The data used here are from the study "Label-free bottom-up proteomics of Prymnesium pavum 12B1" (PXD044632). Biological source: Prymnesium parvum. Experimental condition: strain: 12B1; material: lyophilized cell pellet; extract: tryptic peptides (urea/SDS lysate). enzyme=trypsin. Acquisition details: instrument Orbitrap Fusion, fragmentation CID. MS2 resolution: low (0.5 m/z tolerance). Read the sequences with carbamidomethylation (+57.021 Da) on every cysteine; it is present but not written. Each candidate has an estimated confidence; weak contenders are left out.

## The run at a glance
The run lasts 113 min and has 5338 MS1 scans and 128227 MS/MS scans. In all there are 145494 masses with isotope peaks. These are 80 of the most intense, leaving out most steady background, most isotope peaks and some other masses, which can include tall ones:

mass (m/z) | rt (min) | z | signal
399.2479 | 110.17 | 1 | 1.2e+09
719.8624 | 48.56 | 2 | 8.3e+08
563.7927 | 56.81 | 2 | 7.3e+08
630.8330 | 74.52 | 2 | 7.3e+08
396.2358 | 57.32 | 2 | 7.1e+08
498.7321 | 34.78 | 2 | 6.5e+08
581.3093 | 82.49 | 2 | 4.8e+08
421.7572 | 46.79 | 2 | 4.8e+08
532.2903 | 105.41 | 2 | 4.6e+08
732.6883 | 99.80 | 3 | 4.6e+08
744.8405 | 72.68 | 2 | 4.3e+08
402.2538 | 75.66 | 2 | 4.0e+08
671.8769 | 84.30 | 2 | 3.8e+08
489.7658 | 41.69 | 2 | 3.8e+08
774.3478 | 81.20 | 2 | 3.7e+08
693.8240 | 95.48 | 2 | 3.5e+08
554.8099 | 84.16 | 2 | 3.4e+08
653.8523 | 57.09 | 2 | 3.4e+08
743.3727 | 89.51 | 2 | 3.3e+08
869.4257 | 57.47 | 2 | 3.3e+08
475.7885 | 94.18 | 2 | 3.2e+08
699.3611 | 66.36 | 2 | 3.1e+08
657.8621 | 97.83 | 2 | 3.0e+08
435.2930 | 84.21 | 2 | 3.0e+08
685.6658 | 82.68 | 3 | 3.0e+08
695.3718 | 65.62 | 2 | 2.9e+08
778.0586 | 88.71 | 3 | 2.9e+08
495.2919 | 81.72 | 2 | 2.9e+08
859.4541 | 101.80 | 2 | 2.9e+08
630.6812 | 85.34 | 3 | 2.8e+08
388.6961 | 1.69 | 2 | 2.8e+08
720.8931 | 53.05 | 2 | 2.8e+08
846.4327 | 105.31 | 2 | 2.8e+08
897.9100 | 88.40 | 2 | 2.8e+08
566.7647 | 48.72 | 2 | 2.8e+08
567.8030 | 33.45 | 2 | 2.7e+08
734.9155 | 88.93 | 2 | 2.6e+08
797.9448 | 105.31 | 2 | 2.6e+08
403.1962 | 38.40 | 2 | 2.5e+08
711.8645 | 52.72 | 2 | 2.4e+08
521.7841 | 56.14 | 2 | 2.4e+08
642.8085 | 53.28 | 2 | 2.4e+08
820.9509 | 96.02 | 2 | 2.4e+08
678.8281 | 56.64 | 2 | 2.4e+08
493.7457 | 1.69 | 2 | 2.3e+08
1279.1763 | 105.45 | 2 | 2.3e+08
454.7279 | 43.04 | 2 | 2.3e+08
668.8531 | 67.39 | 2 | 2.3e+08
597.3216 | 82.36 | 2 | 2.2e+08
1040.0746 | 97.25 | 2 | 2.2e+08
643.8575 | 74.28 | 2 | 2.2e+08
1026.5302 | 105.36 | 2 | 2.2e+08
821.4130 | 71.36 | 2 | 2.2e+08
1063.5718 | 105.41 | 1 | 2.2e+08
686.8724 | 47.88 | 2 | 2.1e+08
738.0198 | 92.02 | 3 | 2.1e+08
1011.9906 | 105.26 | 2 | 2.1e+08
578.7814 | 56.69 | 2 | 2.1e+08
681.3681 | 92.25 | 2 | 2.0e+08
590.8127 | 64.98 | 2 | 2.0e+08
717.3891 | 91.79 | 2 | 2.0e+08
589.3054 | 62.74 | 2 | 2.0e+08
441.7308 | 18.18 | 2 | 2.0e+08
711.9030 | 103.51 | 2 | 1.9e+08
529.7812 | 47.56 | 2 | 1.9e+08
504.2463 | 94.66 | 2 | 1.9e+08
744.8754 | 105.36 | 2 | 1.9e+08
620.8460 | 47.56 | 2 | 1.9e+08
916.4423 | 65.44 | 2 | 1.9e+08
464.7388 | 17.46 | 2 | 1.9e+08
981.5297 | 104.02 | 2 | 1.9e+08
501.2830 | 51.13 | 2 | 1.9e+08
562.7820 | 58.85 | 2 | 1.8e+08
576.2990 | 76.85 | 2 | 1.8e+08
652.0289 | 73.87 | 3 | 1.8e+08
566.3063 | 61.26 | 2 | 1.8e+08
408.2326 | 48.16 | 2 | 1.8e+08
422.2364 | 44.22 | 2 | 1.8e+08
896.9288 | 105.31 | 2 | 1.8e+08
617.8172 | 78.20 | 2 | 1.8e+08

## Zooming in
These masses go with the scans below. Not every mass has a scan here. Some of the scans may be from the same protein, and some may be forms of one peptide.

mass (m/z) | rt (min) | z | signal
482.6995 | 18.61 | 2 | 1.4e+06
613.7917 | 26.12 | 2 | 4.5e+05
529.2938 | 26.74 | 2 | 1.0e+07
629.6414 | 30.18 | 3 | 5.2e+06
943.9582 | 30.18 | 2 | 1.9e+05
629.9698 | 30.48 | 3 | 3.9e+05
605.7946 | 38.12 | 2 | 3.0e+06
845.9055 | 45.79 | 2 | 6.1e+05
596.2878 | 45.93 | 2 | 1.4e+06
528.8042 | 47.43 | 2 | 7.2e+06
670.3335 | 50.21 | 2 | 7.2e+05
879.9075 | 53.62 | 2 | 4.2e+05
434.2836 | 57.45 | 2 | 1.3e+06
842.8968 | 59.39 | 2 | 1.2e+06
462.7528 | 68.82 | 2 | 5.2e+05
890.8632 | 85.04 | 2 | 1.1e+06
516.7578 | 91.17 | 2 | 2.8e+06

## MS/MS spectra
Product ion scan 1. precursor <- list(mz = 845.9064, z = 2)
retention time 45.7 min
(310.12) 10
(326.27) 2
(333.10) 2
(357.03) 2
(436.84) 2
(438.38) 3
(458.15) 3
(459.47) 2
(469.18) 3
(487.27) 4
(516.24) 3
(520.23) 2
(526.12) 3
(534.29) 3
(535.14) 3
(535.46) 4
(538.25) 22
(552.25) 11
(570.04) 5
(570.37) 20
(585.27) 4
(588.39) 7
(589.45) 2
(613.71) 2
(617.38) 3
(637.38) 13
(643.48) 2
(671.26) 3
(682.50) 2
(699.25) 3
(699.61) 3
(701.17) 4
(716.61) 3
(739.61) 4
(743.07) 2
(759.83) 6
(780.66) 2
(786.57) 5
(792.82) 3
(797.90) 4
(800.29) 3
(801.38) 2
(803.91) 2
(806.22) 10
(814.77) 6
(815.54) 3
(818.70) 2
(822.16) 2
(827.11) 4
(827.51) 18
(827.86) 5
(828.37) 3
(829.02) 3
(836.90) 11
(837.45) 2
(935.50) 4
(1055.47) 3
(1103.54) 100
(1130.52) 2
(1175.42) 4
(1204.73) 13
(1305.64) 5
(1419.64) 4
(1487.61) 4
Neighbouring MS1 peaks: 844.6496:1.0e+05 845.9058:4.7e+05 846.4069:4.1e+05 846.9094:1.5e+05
Assignment: ATVNTTPAEGSSELEGK (confident, 99%)
Protein: PH domain-containing protein (AB1Y20_014403, A0AB34IEW4)
Ion assignments: 333.10 y3, 806.22 y8, 935.50 y9, 1103.54 y11, 552.25 y11^2, 1204.73 y12, 1305.64 y13, 1419.64 y14, 487.27 b5, 588.39 b6, 1487.61 b15, 469.18 b5-H2O, 570.37 b6-H2O, 836.90 p-H2O^2, 589.45 b6 M+1

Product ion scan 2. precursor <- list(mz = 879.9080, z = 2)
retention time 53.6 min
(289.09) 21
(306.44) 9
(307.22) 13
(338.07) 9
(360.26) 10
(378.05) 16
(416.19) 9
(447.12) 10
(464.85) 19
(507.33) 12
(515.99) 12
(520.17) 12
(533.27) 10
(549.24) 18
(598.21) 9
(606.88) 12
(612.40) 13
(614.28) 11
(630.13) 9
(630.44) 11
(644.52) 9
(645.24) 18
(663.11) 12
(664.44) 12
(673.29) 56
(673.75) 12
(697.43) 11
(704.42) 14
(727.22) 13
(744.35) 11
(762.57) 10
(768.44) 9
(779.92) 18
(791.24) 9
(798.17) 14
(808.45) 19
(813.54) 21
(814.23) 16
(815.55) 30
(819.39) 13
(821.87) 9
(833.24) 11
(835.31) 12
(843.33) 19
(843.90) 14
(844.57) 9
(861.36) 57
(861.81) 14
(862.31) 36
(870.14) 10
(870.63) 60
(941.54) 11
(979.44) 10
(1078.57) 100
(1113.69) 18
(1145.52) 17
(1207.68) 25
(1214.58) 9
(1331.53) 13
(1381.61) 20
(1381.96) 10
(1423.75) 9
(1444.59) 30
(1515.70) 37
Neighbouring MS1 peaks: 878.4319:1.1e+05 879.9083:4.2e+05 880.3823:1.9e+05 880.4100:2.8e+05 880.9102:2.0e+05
Assignment: (ac)-TYASSEPTHEGELAPK (confident, 99%)
Protein: PX domain-containing protein (AB1Y20_000838, A0AB34K718)
Ion assignments: 614.28 y6, 1078.57 y10, 1207.68 y11, 1381.61 y13, 808.45 y15^2, 307.22 b2, 378.05 b3, 1145.52 b10, 1331.53 b12, 1444.59 b13, 1515.70 b14, 289.09 b2-H2O, 360.26 b3-H2O, 447.12 b4-H2O, 663.11 b6-H2O, 861.36 b8-H2O, 870.63 p-H2O^2

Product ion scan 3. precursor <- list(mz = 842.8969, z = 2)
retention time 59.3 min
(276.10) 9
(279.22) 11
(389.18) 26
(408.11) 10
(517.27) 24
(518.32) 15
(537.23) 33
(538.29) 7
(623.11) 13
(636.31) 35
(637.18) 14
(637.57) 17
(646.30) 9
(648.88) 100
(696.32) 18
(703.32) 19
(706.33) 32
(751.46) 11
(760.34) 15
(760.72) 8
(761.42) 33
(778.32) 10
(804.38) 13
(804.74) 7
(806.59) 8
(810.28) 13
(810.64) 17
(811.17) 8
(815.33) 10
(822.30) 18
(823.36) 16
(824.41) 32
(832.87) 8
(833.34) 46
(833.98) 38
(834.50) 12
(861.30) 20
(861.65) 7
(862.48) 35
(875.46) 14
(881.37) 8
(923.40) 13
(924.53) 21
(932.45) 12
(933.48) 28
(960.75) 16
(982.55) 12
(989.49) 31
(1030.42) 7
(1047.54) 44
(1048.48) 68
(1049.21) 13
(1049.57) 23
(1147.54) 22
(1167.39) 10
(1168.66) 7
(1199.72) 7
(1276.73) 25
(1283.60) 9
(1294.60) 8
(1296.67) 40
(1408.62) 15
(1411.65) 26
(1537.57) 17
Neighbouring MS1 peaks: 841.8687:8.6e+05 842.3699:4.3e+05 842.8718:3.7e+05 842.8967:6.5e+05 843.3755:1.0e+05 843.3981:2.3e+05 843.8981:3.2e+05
Assignment: LCDPPLNATGEDQVR (confident, 99%)
Protein: Uncharacterized protein (AB1Y20_000979, A0AB34KA42)
Ion assignments: 517.27 y4, 646.30 y5, 703.32 y6, 804.38 y7, 875.46 y8, 989.49 y9, 1199.72 y11, 1296.67 y12, 648.88 y12^2, 706.33 y13^2, 389.18 b3, 696.32 b6, 810.28 b7, 881.37 b8, 982.55 b9, 1168.66 b11, 1283.60 b12, 1411.65 y13 or b13, 833.98 p-H2O^2

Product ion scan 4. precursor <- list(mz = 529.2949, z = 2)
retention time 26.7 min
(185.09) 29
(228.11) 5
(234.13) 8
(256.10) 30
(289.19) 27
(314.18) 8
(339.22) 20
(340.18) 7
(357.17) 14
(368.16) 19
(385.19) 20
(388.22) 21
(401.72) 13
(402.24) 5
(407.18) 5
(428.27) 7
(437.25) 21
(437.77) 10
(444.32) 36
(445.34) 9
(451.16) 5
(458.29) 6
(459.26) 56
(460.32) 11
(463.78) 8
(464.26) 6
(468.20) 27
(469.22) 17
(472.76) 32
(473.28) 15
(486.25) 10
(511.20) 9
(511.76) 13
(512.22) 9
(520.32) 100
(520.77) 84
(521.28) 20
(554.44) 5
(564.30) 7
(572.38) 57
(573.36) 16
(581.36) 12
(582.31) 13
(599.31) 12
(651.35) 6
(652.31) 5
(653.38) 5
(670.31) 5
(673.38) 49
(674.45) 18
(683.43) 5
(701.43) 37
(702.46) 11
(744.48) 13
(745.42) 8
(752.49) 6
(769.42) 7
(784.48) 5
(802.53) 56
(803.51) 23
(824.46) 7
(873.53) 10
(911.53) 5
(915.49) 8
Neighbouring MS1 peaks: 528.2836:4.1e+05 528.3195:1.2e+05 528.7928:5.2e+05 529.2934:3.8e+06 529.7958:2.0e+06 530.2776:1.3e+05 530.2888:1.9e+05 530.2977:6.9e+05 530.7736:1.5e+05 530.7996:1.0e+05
Assignment: (ac)-AAATEKPLSK (confident, 99%)
Protein: Mitochondrial 2-oxoglutarate/malate carrier protein (AB1Y20_005852, A0AB34J449)
Ion assignments: 234.13 y2, 444.32 y4, 572.38 y5, 701.43 y6, 802.53 y7, 401.72 y7^2, 873.53 y8, 437.25 y8^2, 472.76 y9^2, 185.09 b2, 256.10 b3, 357.17 b4, 486.25 b5, 824.46 b8, 911.53 b9, 554.44 y5-H2O, 784.48 y7-H2O, 428.27 y8-H2O^2, 463.78 y9-H2O^2, 339.22 b4-H2O, 468.20 b5-H2O, 228.11 a3, 458.29 a5, 520.32 p-H2O^2, 445.34 y4 M+1, 573.36 y5 M+1, 702.46 y6 M+1, 803.51 y7 M+1

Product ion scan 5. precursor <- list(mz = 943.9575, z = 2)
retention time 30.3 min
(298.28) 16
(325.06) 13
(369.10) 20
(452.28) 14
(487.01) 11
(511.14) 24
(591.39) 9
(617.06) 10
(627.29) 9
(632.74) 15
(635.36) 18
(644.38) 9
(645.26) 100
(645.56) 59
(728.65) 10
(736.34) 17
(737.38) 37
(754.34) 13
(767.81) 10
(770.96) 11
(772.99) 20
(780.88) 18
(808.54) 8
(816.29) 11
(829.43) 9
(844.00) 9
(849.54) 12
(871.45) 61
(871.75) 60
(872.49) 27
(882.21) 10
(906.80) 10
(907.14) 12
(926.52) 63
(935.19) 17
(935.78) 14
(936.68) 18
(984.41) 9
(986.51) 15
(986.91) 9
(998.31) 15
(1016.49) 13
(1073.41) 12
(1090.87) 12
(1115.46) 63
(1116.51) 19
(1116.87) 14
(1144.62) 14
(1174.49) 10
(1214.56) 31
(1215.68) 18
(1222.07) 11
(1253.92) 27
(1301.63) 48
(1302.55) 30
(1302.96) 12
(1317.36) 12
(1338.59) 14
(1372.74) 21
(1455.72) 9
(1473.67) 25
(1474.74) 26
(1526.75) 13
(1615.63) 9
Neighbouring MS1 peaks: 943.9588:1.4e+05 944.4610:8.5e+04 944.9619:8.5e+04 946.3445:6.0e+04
Assignment: AEAAATASVEDTGANGAKPR (confident, 99%)
Protein: Uncharacterized protein (AB1Y20_018647, A0AB34JS23)
Ion assignments: 871.45 y9, 986.51 y10, 1115.46 y11, 1214.56 y12, 1301.63 y13, 1372.74 y14, 1473.67 y15, 737.38 y15^2, 772.99 y16^2, 844.00 y18^2, 1016.49 b11, 1174.49 b13, 1455.72 y15-H2O, 1526.75 y16-H2O, 325.06 b4-H2O, 754.34 b9-H2O, 645.26 a8, 808.54 y17^2 or b18^2, 1615.63 b18 or y17, 935.19 p-H2O^2, 1116.51 y11 M+1, 1215.68 y12 M+1, 1302.55 y13 M+1, 1474.74 y15 M+1

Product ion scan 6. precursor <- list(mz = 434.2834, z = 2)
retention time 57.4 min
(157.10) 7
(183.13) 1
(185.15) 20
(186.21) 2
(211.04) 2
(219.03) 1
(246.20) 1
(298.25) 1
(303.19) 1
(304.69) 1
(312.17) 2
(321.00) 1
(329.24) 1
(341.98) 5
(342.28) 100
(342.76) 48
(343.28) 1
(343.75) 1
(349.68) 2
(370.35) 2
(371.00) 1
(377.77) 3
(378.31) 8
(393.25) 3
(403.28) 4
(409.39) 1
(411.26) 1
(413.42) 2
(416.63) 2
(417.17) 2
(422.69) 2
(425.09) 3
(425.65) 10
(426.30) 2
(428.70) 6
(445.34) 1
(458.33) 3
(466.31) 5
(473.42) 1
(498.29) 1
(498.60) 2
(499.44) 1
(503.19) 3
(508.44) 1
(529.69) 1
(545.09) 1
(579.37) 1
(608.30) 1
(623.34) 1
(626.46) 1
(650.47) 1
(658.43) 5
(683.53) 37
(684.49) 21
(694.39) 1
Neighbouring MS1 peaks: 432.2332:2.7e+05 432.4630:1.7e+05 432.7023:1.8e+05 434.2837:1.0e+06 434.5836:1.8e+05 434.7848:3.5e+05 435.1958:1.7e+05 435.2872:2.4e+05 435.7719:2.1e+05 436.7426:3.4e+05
Assignment: unidentified

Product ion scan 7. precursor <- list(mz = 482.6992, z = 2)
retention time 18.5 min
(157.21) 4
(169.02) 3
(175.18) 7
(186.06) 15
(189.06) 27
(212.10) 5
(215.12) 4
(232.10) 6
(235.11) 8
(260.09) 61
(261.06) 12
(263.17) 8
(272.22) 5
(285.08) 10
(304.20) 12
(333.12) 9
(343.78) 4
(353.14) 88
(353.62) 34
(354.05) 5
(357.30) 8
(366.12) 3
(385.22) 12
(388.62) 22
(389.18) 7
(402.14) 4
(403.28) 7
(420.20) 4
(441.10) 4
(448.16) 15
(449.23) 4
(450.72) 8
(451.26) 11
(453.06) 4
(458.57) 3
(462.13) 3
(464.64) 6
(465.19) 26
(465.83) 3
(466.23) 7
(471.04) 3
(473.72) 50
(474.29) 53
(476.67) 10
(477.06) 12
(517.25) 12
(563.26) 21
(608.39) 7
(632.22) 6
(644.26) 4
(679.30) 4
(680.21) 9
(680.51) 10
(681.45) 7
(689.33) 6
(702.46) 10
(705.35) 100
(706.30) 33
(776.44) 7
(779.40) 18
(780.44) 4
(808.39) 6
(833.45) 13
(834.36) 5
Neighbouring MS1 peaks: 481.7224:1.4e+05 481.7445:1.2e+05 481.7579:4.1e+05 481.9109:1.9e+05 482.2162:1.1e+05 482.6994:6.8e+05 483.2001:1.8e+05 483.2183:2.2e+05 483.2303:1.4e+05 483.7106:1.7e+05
Assignment: MGAPCDTGR (confident, 99%)
Protein: Uncharacterized protein (AB1Y20_000979, A0AB34KA42)
Ion assignments: 175.18 y1, 333.12 y3, 448.16 y4, 608.39 y5, 705.35 y6, 353.14 y6^2, 776.44 y7, 388.62 y7^2, 833.45 y8, 189.06 b2, 260.09 b3, 357.30 b4, 517.25 b5, 632.22 b6, 157.21 y1-H2O, 215.12 y2-NH3, 473.72 p-H2O^2, 449.23 y4 M+1, 706.30 y6 M+1, 834.36 y8 M+1

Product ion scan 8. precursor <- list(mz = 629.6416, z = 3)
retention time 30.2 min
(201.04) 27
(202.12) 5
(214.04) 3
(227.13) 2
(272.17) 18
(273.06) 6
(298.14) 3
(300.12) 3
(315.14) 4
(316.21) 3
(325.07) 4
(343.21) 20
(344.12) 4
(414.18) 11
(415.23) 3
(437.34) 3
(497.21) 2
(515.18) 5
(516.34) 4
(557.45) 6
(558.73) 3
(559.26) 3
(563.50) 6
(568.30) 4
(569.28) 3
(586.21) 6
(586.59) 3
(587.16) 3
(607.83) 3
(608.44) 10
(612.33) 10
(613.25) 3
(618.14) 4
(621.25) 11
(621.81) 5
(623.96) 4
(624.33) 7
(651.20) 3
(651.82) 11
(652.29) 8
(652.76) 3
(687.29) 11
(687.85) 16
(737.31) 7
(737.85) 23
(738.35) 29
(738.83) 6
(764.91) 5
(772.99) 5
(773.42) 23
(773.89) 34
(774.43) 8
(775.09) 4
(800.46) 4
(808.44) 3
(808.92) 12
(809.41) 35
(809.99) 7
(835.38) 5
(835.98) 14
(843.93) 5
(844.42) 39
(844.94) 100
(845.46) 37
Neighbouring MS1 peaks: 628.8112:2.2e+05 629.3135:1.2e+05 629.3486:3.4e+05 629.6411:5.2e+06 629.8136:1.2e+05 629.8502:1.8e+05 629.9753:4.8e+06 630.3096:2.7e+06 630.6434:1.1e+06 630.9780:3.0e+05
Same neutral mass as scan 5, at another charge and at about the same time. Recurring here: scan 5's y15^2, y16^2 and y18^2.
Assignment: AEAAATASVEDTGANGAKPR (fairly confident, 90%)
Protein: Uncharacterized protein (AB1Y20_018647, A0AB34JS23)
Ion assignments: 607.83 y12^2, 651.82 y13^2, 687.29 y14^2, 737.85 y15^2, 772.99 y16^2, 844.42 y18^2, 201.04 b2, 343.21 b4, 414.18 b5, 515.18 b6, 586.21 b7, 559.26 b12^2, 497.21 b6-H2O, 568.30 b7-H2O, 272.17 y2 or b3, 415.23 b5 M+1

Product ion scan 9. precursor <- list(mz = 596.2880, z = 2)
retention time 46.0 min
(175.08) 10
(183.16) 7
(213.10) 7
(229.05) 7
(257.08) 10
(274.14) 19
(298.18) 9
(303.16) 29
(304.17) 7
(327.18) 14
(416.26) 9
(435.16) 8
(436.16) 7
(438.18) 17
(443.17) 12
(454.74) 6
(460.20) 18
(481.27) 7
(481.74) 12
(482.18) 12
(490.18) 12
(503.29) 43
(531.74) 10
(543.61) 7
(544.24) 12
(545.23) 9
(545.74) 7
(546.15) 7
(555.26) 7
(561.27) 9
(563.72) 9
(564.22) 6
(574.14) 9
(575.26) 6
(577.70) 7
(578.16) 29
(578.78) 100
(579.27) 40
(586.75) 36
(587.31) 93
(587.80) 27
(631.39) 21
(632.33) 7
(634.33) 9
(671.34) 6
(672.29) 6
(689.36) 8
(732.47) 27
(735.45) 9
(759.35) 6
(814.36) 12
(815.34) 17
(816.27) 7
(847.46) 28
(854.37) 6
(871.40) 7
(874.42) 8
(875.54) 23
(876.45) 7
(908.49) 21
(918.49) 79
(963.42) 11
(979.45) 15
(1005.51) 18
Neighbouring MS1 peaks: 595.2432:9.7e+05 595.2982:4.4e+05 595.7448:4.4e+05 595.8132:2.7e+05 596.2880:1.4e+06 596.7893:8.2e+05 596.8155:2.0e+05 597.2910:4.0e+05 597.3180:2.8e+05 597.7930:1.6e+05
Assignment: WSADTQSIQR (confident, 99%)
Protein: PX domain-containing protein (AB1Y20_000838, A0AB34K718)
Ion assignments: 175.08 y1, 303.16 y2, 416.26 y3, 503.29 y4, 631.39 y5, 732.47 y6, 847.46 y7, 918.49 y8, 1005.51 y9, 274.14 b2, 460.20 b4, 561.27 b5, 689.36 b6, 327.18 b3-H2O, 671.34 b6-H2O, 759.35 b7-NH3, 871.40 b8-H2O, 587.31 p-H2O^2, 632.33 y5 M+1

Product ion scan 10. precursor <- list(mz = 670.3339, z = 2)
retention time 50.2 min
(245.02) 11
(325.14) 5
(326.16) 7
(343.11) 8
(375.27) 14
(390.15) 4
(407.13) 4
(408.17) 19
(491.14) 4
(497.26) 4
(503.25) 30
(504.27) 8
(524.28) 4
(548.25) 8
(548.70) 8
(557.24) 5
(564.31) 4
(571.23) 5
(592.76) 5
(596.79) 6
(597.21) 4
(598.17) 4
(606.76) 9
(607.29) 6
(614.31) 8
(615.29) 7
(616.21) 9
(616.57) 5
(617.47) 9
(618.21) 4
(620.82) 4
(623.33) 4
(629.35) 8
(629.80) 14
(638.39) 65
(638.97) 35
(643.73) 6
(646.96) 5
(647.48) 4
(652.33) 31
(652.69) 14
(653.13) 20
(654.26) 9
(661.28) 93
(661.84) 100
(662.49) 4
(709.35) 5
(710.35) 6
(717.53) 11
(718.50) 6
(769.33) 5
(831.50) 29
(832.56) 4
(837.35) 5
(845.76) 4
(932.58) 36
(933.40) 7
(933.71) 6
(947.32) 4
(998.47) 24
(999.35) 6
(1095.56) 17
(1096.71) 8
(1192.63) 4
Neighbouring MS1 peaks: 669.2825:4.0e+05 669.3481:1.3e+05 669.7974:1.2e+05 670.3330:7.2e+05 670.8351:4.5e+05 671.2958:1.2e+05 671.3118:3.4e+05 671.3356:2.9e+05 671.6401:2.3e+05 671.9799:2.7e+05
Assignment: M(ox)PYTNTLQTVR (confident, 99%)
Protein: Mitochondrial 2-oxoglutarate/malate carrier protein (AB1Y20_005852, A0AB34J449)
Ion assignments: 375.27 y3, 503.25 y4, 616.21 y5, 717.53 y6, 831.50 y7, 932.58 y8, 1095.56 y9, 1192.63 y10, 596.79 y10^2, 245.02 b2, 408.17 b3, 623.33 b5, 837.35 b7, 390.15 b3-H2O, 491.14 b4-H2O, 661.28 p-H2O^2, 504.27 y4 M+1, 718.50 y6 M+1, 832.56 y7 M+1, 933.40 y8 M+1, 1096.71 y9 M+1

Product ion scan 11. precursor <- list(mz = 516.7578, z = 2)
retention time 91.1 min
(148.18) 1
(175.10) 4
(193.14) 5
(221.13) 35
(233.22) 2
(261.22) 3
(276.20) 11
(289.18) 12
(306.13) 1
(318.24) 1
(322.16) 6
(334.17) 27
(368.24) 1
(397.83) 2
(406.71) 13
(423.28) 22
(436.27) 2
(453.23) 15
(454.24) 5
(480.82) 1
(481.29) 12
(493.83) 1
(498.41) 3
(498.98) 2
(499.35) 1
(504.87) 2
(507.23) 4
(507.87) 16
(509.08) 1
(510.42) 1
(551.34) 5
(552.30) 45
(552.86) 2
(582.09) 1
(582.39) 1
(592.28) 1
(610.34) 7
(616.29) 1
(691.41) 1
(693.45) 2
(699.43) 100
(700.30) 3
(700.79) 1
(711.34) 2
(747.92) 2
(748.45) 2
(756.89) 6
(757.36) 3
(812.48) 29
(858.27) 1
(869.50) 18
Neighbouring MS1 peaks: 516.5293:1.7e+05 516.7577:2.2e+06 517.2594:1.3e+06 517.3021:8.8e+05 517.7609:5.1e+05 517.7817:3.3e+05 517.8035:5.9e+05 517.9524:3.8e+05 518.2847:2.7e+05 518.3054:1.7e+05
Assignment: YGLFETFR (confident, 99%)
Protein: Mitochondrial 2-oxoglutarate/malate carrier protein (AB1Y20_005852, A0AB34J449)
Ion assignments: 175.10 y1, 322.16 y2, 423.28 y3, 552.30 y4, 699.43 y5, 812.48 y6, 406.71 y6^2, 869.50 y7, 221.13 b2, 334.17 b3, 481.29 b4, 610.34 b5, 193.14 a2, 453.23 a4, 507.87 p-H2O^2, 700.30 y5 M+1

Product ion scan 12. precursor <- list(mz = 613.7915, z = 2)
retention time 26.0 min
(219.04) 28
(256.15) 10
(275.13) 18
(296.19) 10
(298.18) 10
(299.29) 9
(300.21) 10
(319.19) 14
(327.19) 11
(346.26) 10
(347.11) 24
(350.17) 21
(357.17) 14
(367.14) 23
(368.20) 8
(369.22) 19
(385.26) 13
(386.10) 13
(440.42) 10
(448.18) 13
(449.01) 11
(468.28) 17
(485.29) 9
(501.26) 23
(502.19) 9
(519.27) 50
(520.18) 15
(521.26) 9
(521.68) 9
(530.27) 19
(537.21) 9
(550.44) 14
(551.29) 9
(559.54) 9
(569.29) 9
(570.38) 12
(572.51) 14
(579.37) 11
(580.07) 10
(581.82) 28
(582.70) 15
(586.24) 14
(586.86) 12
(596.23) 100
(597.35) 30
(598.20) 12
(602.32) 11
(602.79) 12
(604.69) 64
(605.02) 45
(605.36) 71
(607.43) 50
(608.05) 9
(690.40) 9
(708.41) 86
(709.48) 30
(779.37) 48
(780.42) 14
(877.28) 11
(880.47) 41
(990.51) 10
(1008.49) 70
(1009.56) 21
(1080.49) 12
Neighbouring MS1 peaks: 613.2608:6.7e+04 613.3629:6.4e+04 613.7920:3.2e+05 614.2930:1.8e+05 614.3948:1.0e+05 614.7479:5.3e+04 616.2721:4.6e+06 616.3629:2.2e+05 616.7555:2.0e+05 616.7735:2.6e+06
Assignment: AM(ox)QTATGGFAGAK (confident, 99%)
Protein: Uncharacterized protein (AB1Y20_000979, A0AB34KA42)
Ion assignments: 275.13 y3, 346.26 y4, 550.44 y6, 607.43 y7, 708.41 y8, 779.37 y9, 880.47 y10, 1008.49 y11, 219.04 b2, 347.11 b3, 448.18 b4, 519.27 b5, 1080.49 b12, 690.40 y8-H2O, 990.51 y11-H2O, 501.26 b5-H2O, 602.32 b6-H2O, 319.19 a3, 604.69 p-H2O^2, 520.18 b5 M+1, 709.48 y8 M+1, 780.42 y9 M+1, 1009.56 y11 M+1

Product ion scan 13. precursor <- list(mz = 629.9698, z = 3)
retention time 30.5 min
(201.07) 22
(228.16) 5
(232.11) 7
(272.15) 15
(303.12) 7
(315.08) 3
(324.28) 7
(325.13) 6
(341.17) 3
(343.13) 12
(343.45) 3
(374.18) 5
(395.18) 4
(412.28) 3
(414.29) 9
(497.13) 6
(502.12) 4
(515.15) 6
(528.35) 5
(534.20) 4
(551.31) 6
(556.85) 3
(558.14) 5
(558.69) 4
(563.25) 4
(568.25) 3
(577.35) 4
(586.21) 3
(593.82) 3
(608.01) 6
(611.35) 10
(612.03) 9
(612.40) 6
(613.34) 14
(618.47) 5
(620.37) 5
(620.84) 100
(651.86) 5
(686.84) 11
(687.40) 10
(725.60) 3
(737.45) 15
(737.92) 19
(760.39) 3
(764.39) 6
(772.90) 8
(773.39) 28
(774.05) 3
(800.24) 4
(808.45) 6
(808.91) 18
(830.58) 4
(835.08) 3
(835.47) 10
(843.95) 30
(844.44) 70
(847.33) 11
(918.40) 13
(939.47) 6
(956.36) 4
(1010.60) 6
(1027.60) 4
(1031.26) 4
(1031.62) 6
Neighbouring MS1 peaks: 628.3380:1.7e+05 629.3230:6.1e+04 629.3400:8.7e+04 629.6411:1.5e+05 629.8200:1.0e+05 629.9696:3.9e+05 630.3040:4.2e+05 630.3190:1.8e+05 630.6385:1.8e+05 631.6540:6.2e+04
Relative to scan 8, the neutral mass is about 0.98 Da heavier. Shared peaks include scan 8's b5, b6, b7, y13^2, y14^2, y15^2, y16^2 and y18^2.
Assignment: AEAAATASVEDTGAN(deam)GAKPR (fairly confident, 90%)
Protein: Uncharacterized protein (AB1Y20_018647, A0AB34JS23)
Ion assignments: 528.35 y5, 651.86 y13^2, 687.40 y14^2, 737.92 y15^2, 773.39 y16^2, 844.44 y18^2, 201.07 b2, 343.13 b4, 414.29 b5, 515.15 b6, 586.21 b7, 835.47 y18-H2O^2, 568.25 b7-H2O, 272.15 y2 or b3, 808.91 y17^2 or b18^2

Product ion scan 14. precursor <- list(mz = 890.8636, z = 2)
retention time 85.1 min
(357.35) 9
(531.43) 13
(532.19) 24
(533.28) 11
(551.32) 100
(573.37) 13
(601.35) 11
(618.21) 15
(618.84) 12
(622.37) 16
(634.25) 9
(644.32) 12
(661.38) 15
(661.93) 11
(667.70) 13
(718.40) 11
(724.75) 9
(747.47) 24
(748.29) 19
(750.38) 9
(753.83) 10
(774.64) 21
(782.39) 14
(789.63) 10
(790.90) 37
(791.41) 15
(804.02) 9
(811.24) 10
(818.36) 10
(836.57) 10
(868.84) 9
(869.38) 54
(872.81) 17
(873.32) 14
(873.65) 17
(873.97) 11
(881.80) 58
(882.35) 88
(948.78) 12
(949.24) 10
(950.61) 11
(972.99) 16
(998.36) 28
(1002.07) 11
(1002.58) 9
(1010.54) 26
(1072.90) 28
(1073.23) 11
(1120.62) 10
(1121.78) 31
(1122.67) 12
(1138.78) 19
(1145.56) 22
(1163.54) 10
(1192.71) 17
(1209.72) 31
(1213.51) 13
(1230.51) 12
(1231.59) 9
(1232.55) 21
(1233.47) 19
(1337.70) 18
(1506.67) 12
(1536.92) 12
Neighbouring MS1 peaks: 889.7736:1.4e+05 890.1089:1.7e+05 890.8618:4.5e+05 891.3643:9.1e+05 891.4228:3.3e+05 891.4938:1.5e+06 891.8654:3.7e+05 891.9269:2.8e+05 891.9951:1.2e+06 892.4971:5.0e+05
Assignment: QFGDTSFESCAPFCK (confident, 99%)
Protein: Uncharacterized protein (AB1Y20_023389, A0AB34JD40)
Ion assignments: 551.32 y4, 622.37 y5, 782.39 y6, 869.38 y7, 998.36 y8, 1145.56 y9, 573.37 y9^2, 1232.55 y10, 1230.51 b11, 532.19 b5-NH3, 618.21 b6-H2O, 1213.51 b11-NH3, 881.80 p-H2O^2, 1231.59 b11 M+1, 1233.47 y10 M+1

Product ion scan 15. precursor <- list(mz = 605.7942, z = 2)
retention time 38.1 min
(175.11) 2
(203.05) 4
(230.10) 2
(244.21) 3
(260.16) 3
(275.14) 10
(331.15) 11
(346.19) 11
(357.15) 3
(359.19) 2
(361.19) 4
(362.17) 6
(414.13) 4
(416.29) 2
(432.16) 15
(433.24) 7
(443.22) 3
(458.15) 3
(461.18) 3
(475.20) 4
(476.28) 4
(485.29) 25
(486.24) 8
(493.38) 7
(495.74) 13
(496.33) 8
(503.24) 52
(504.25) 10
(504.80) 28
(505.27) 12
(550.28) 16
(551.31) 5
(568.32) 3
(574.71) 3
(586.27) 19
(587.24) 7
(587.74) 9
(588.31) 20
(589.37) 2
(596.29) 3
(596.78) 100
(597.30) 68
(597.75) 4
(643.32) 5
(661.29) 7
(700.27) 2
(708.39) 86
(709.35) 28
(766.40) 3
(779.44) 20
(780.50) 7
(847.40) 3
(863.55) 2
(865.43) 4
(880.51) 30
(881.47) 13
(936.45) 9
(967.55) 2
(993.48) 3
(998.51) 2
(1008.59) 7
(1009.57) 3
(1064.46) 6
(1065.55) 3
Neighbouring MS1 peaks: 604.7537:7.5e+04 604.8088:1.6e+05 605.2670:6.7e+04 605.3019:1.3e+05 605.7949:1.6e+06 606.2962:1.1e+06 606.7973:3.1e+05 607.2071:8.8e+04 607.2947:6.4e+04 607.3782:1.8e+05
Relative to scan 12, the neutral mass is about 15.99 Da lighter. Recurring here: that scan's y3, y4, y6, y8, y9, y10 and y11. Moved by the same mass: scan 12's b2 to 203.05, b3 to 331.15, b4 to 432.16, b5 to 503.24, b12 to 1064.46.
Assignment: AMQTATGGFAGAK (confident, 99%)
Protein: Uncharacterized protein (AB1Y20_000979, A0AB34KA42)
Ion assignments: 275.14 y3, 346.19 y4, 493.38 y5, 550.28 y6, 708.39 y8, 779.44 y9, 880.51 y10, 1008.59 y11, 504.80 y11^2, 203.05 b2, 331.15 b3, 432.16 b4, 503.24 b5, 661.29 b7, 865.43 b9, 936.45 b10, 993.48 b11, 1064.46 b12, 495.74 y11-H2O^2, 414.13 b4-H2O, 485.29 b5-H2O, 586.27 b6-H2O, 643.32 b7-H2O, 700.27 b8-H2O, 847.40 b9-H2O, 175.11 a2, 596.78 p-H2O^2, 504.25 b5 M+1, 551.31 y6 M+1, 709.35 y8 M+1, 780.50 y9 M+1, 881.47 y10 M+1, 1009.57 y11 M+1, 1065.55 b12 M+1

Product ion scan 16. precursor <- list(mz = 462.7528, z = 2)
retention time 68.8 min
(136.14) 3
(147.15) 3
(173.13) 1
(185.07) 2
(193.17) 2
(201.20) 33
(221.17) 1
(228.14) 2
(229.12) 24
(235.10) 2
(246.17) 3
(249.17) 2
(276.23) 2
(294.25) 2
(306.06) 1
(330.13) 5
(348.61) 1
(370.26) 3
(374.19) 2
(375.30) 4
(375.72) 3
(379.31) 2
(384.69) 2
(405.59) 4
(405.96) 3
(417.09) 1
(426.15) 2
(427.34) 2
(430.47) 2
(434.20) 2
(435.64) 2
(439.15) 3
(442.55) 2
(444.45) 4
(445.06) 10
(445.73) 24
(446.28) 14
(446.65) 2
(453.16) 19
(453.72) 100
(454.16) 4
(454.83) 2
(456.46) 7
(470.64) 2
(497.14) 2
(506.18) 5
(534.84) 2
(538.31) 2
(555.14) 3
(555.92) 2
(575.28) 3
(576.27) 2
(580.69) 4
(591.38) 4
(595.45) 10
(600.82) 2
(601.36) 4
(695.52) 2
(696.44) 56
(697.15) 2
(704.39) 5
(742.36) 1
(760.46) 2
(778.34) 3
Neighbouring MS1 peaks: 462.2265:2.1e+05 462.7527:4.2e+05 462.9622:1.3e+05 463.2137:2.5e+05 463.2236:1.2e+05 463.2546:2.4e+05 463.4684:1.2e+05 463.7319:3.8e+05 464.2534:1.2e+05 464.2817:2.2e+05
Assignment: DLTSYVVK (fairly confident, 90%)
Protein: Kinesin-like protein (AB1Y20_017442, A0AB34JLM8)
Ion assignments: 147.15 y1, 246.17 y2, 595.45 y5, 696.44 y6, 229.12 b2, 330.13 b3, 778.34 b7, 760.46 b7-H2O, 201.20 a2, 453.72 p-H2O^2, 136.14 Y immonium

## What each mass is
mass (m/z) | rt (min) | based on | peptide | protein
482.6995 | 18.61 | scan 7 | MGAPCDTGR | Uncharacterized protein (A0AB34KA42)
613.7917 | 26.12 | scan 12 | AM(ox)QTATGGFAGAK | Uncharacterized protein (A0AB34KA42)
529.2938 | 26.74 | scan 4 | (ac)-AAATEKPLSK | Mitochondrial 2-oxoglutarate/malate carrier protein (A0AB34J449)
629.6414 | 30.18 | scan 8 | AEAAATASVEDTGANGAKPR | Uncharacterized protein (A0AB34JS23)
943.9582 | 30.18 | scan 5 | AEAAATASVEDTGANGAKPR | Uncharacterized protein (A0AB34JS23)
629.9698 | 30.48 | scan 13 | AEAAATASVEDTGAN(deam)GAKPR | Uncharacterized protein (A0AB34JS23)
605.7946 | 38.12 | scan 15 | AMQTATGGFAGAK | Uncharacterized protein (A0AB34KA42)
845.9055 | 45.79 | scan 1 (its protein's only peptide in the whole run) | ATVNTTPAEGSSELEGK | PH domain-containing protein (A0AB34IEW4) (rests on one peptide)
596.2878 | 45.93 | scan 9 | WSADTQSIQR | PX domain-containing protein (A0AB34K718)
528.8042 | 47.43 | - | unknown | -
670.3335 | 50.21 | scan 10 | M(ox)PYTNTLQTVR | Mitochondrial 2-oxoglutarate/malate carrier protein (A0AB34J449)
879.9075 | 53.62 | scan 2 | (ac)-TYASSEPTHEGELAPK | PX domain-containing protein (A0AB34K718)
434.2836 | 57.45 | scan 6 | unknown | -
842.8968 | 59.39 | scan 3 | LCDPPLNATGEDQVR | Uncharacterized protein (A0AB34KA42)
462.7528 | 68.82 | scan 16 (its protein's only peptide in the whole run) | DLTSYVVK | Kinesin-like protein (A0AB34JLM8) (rests on one peptide)
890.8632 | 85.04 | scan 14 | QFGDTSFESCAPFCK | Uncharacterized protein (A0AB34JD40)
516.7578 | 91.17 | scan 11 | YGLFETFR | Mitochondrial 2-oxoglutarate/malate carrier protein (A0AB34J449)

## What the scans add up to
- Scans 2 and 9: 2 peptides of PX domain-containing protein (AB1Y20_000838, A0AB34K718). These scans cover residues 2-17 and 122-131 of its 293 residues.
- Scans 3, 7, 12 and 15: 3 peptides of Uncharacterized protein (AB1Y20_000979, A0AB34KA42). These scans cover residues 91-105, 129-141 and 154-162 of its 255 residues.
- Scans 4, 10 and 11: 3 peptides of Mitochondrial 2-oxoglutarate/malate carrier protein (AB1Y20_005852, A0AB34J449). These scans cover residues 2-11, 89-96 and 245-255 of its 300 residues.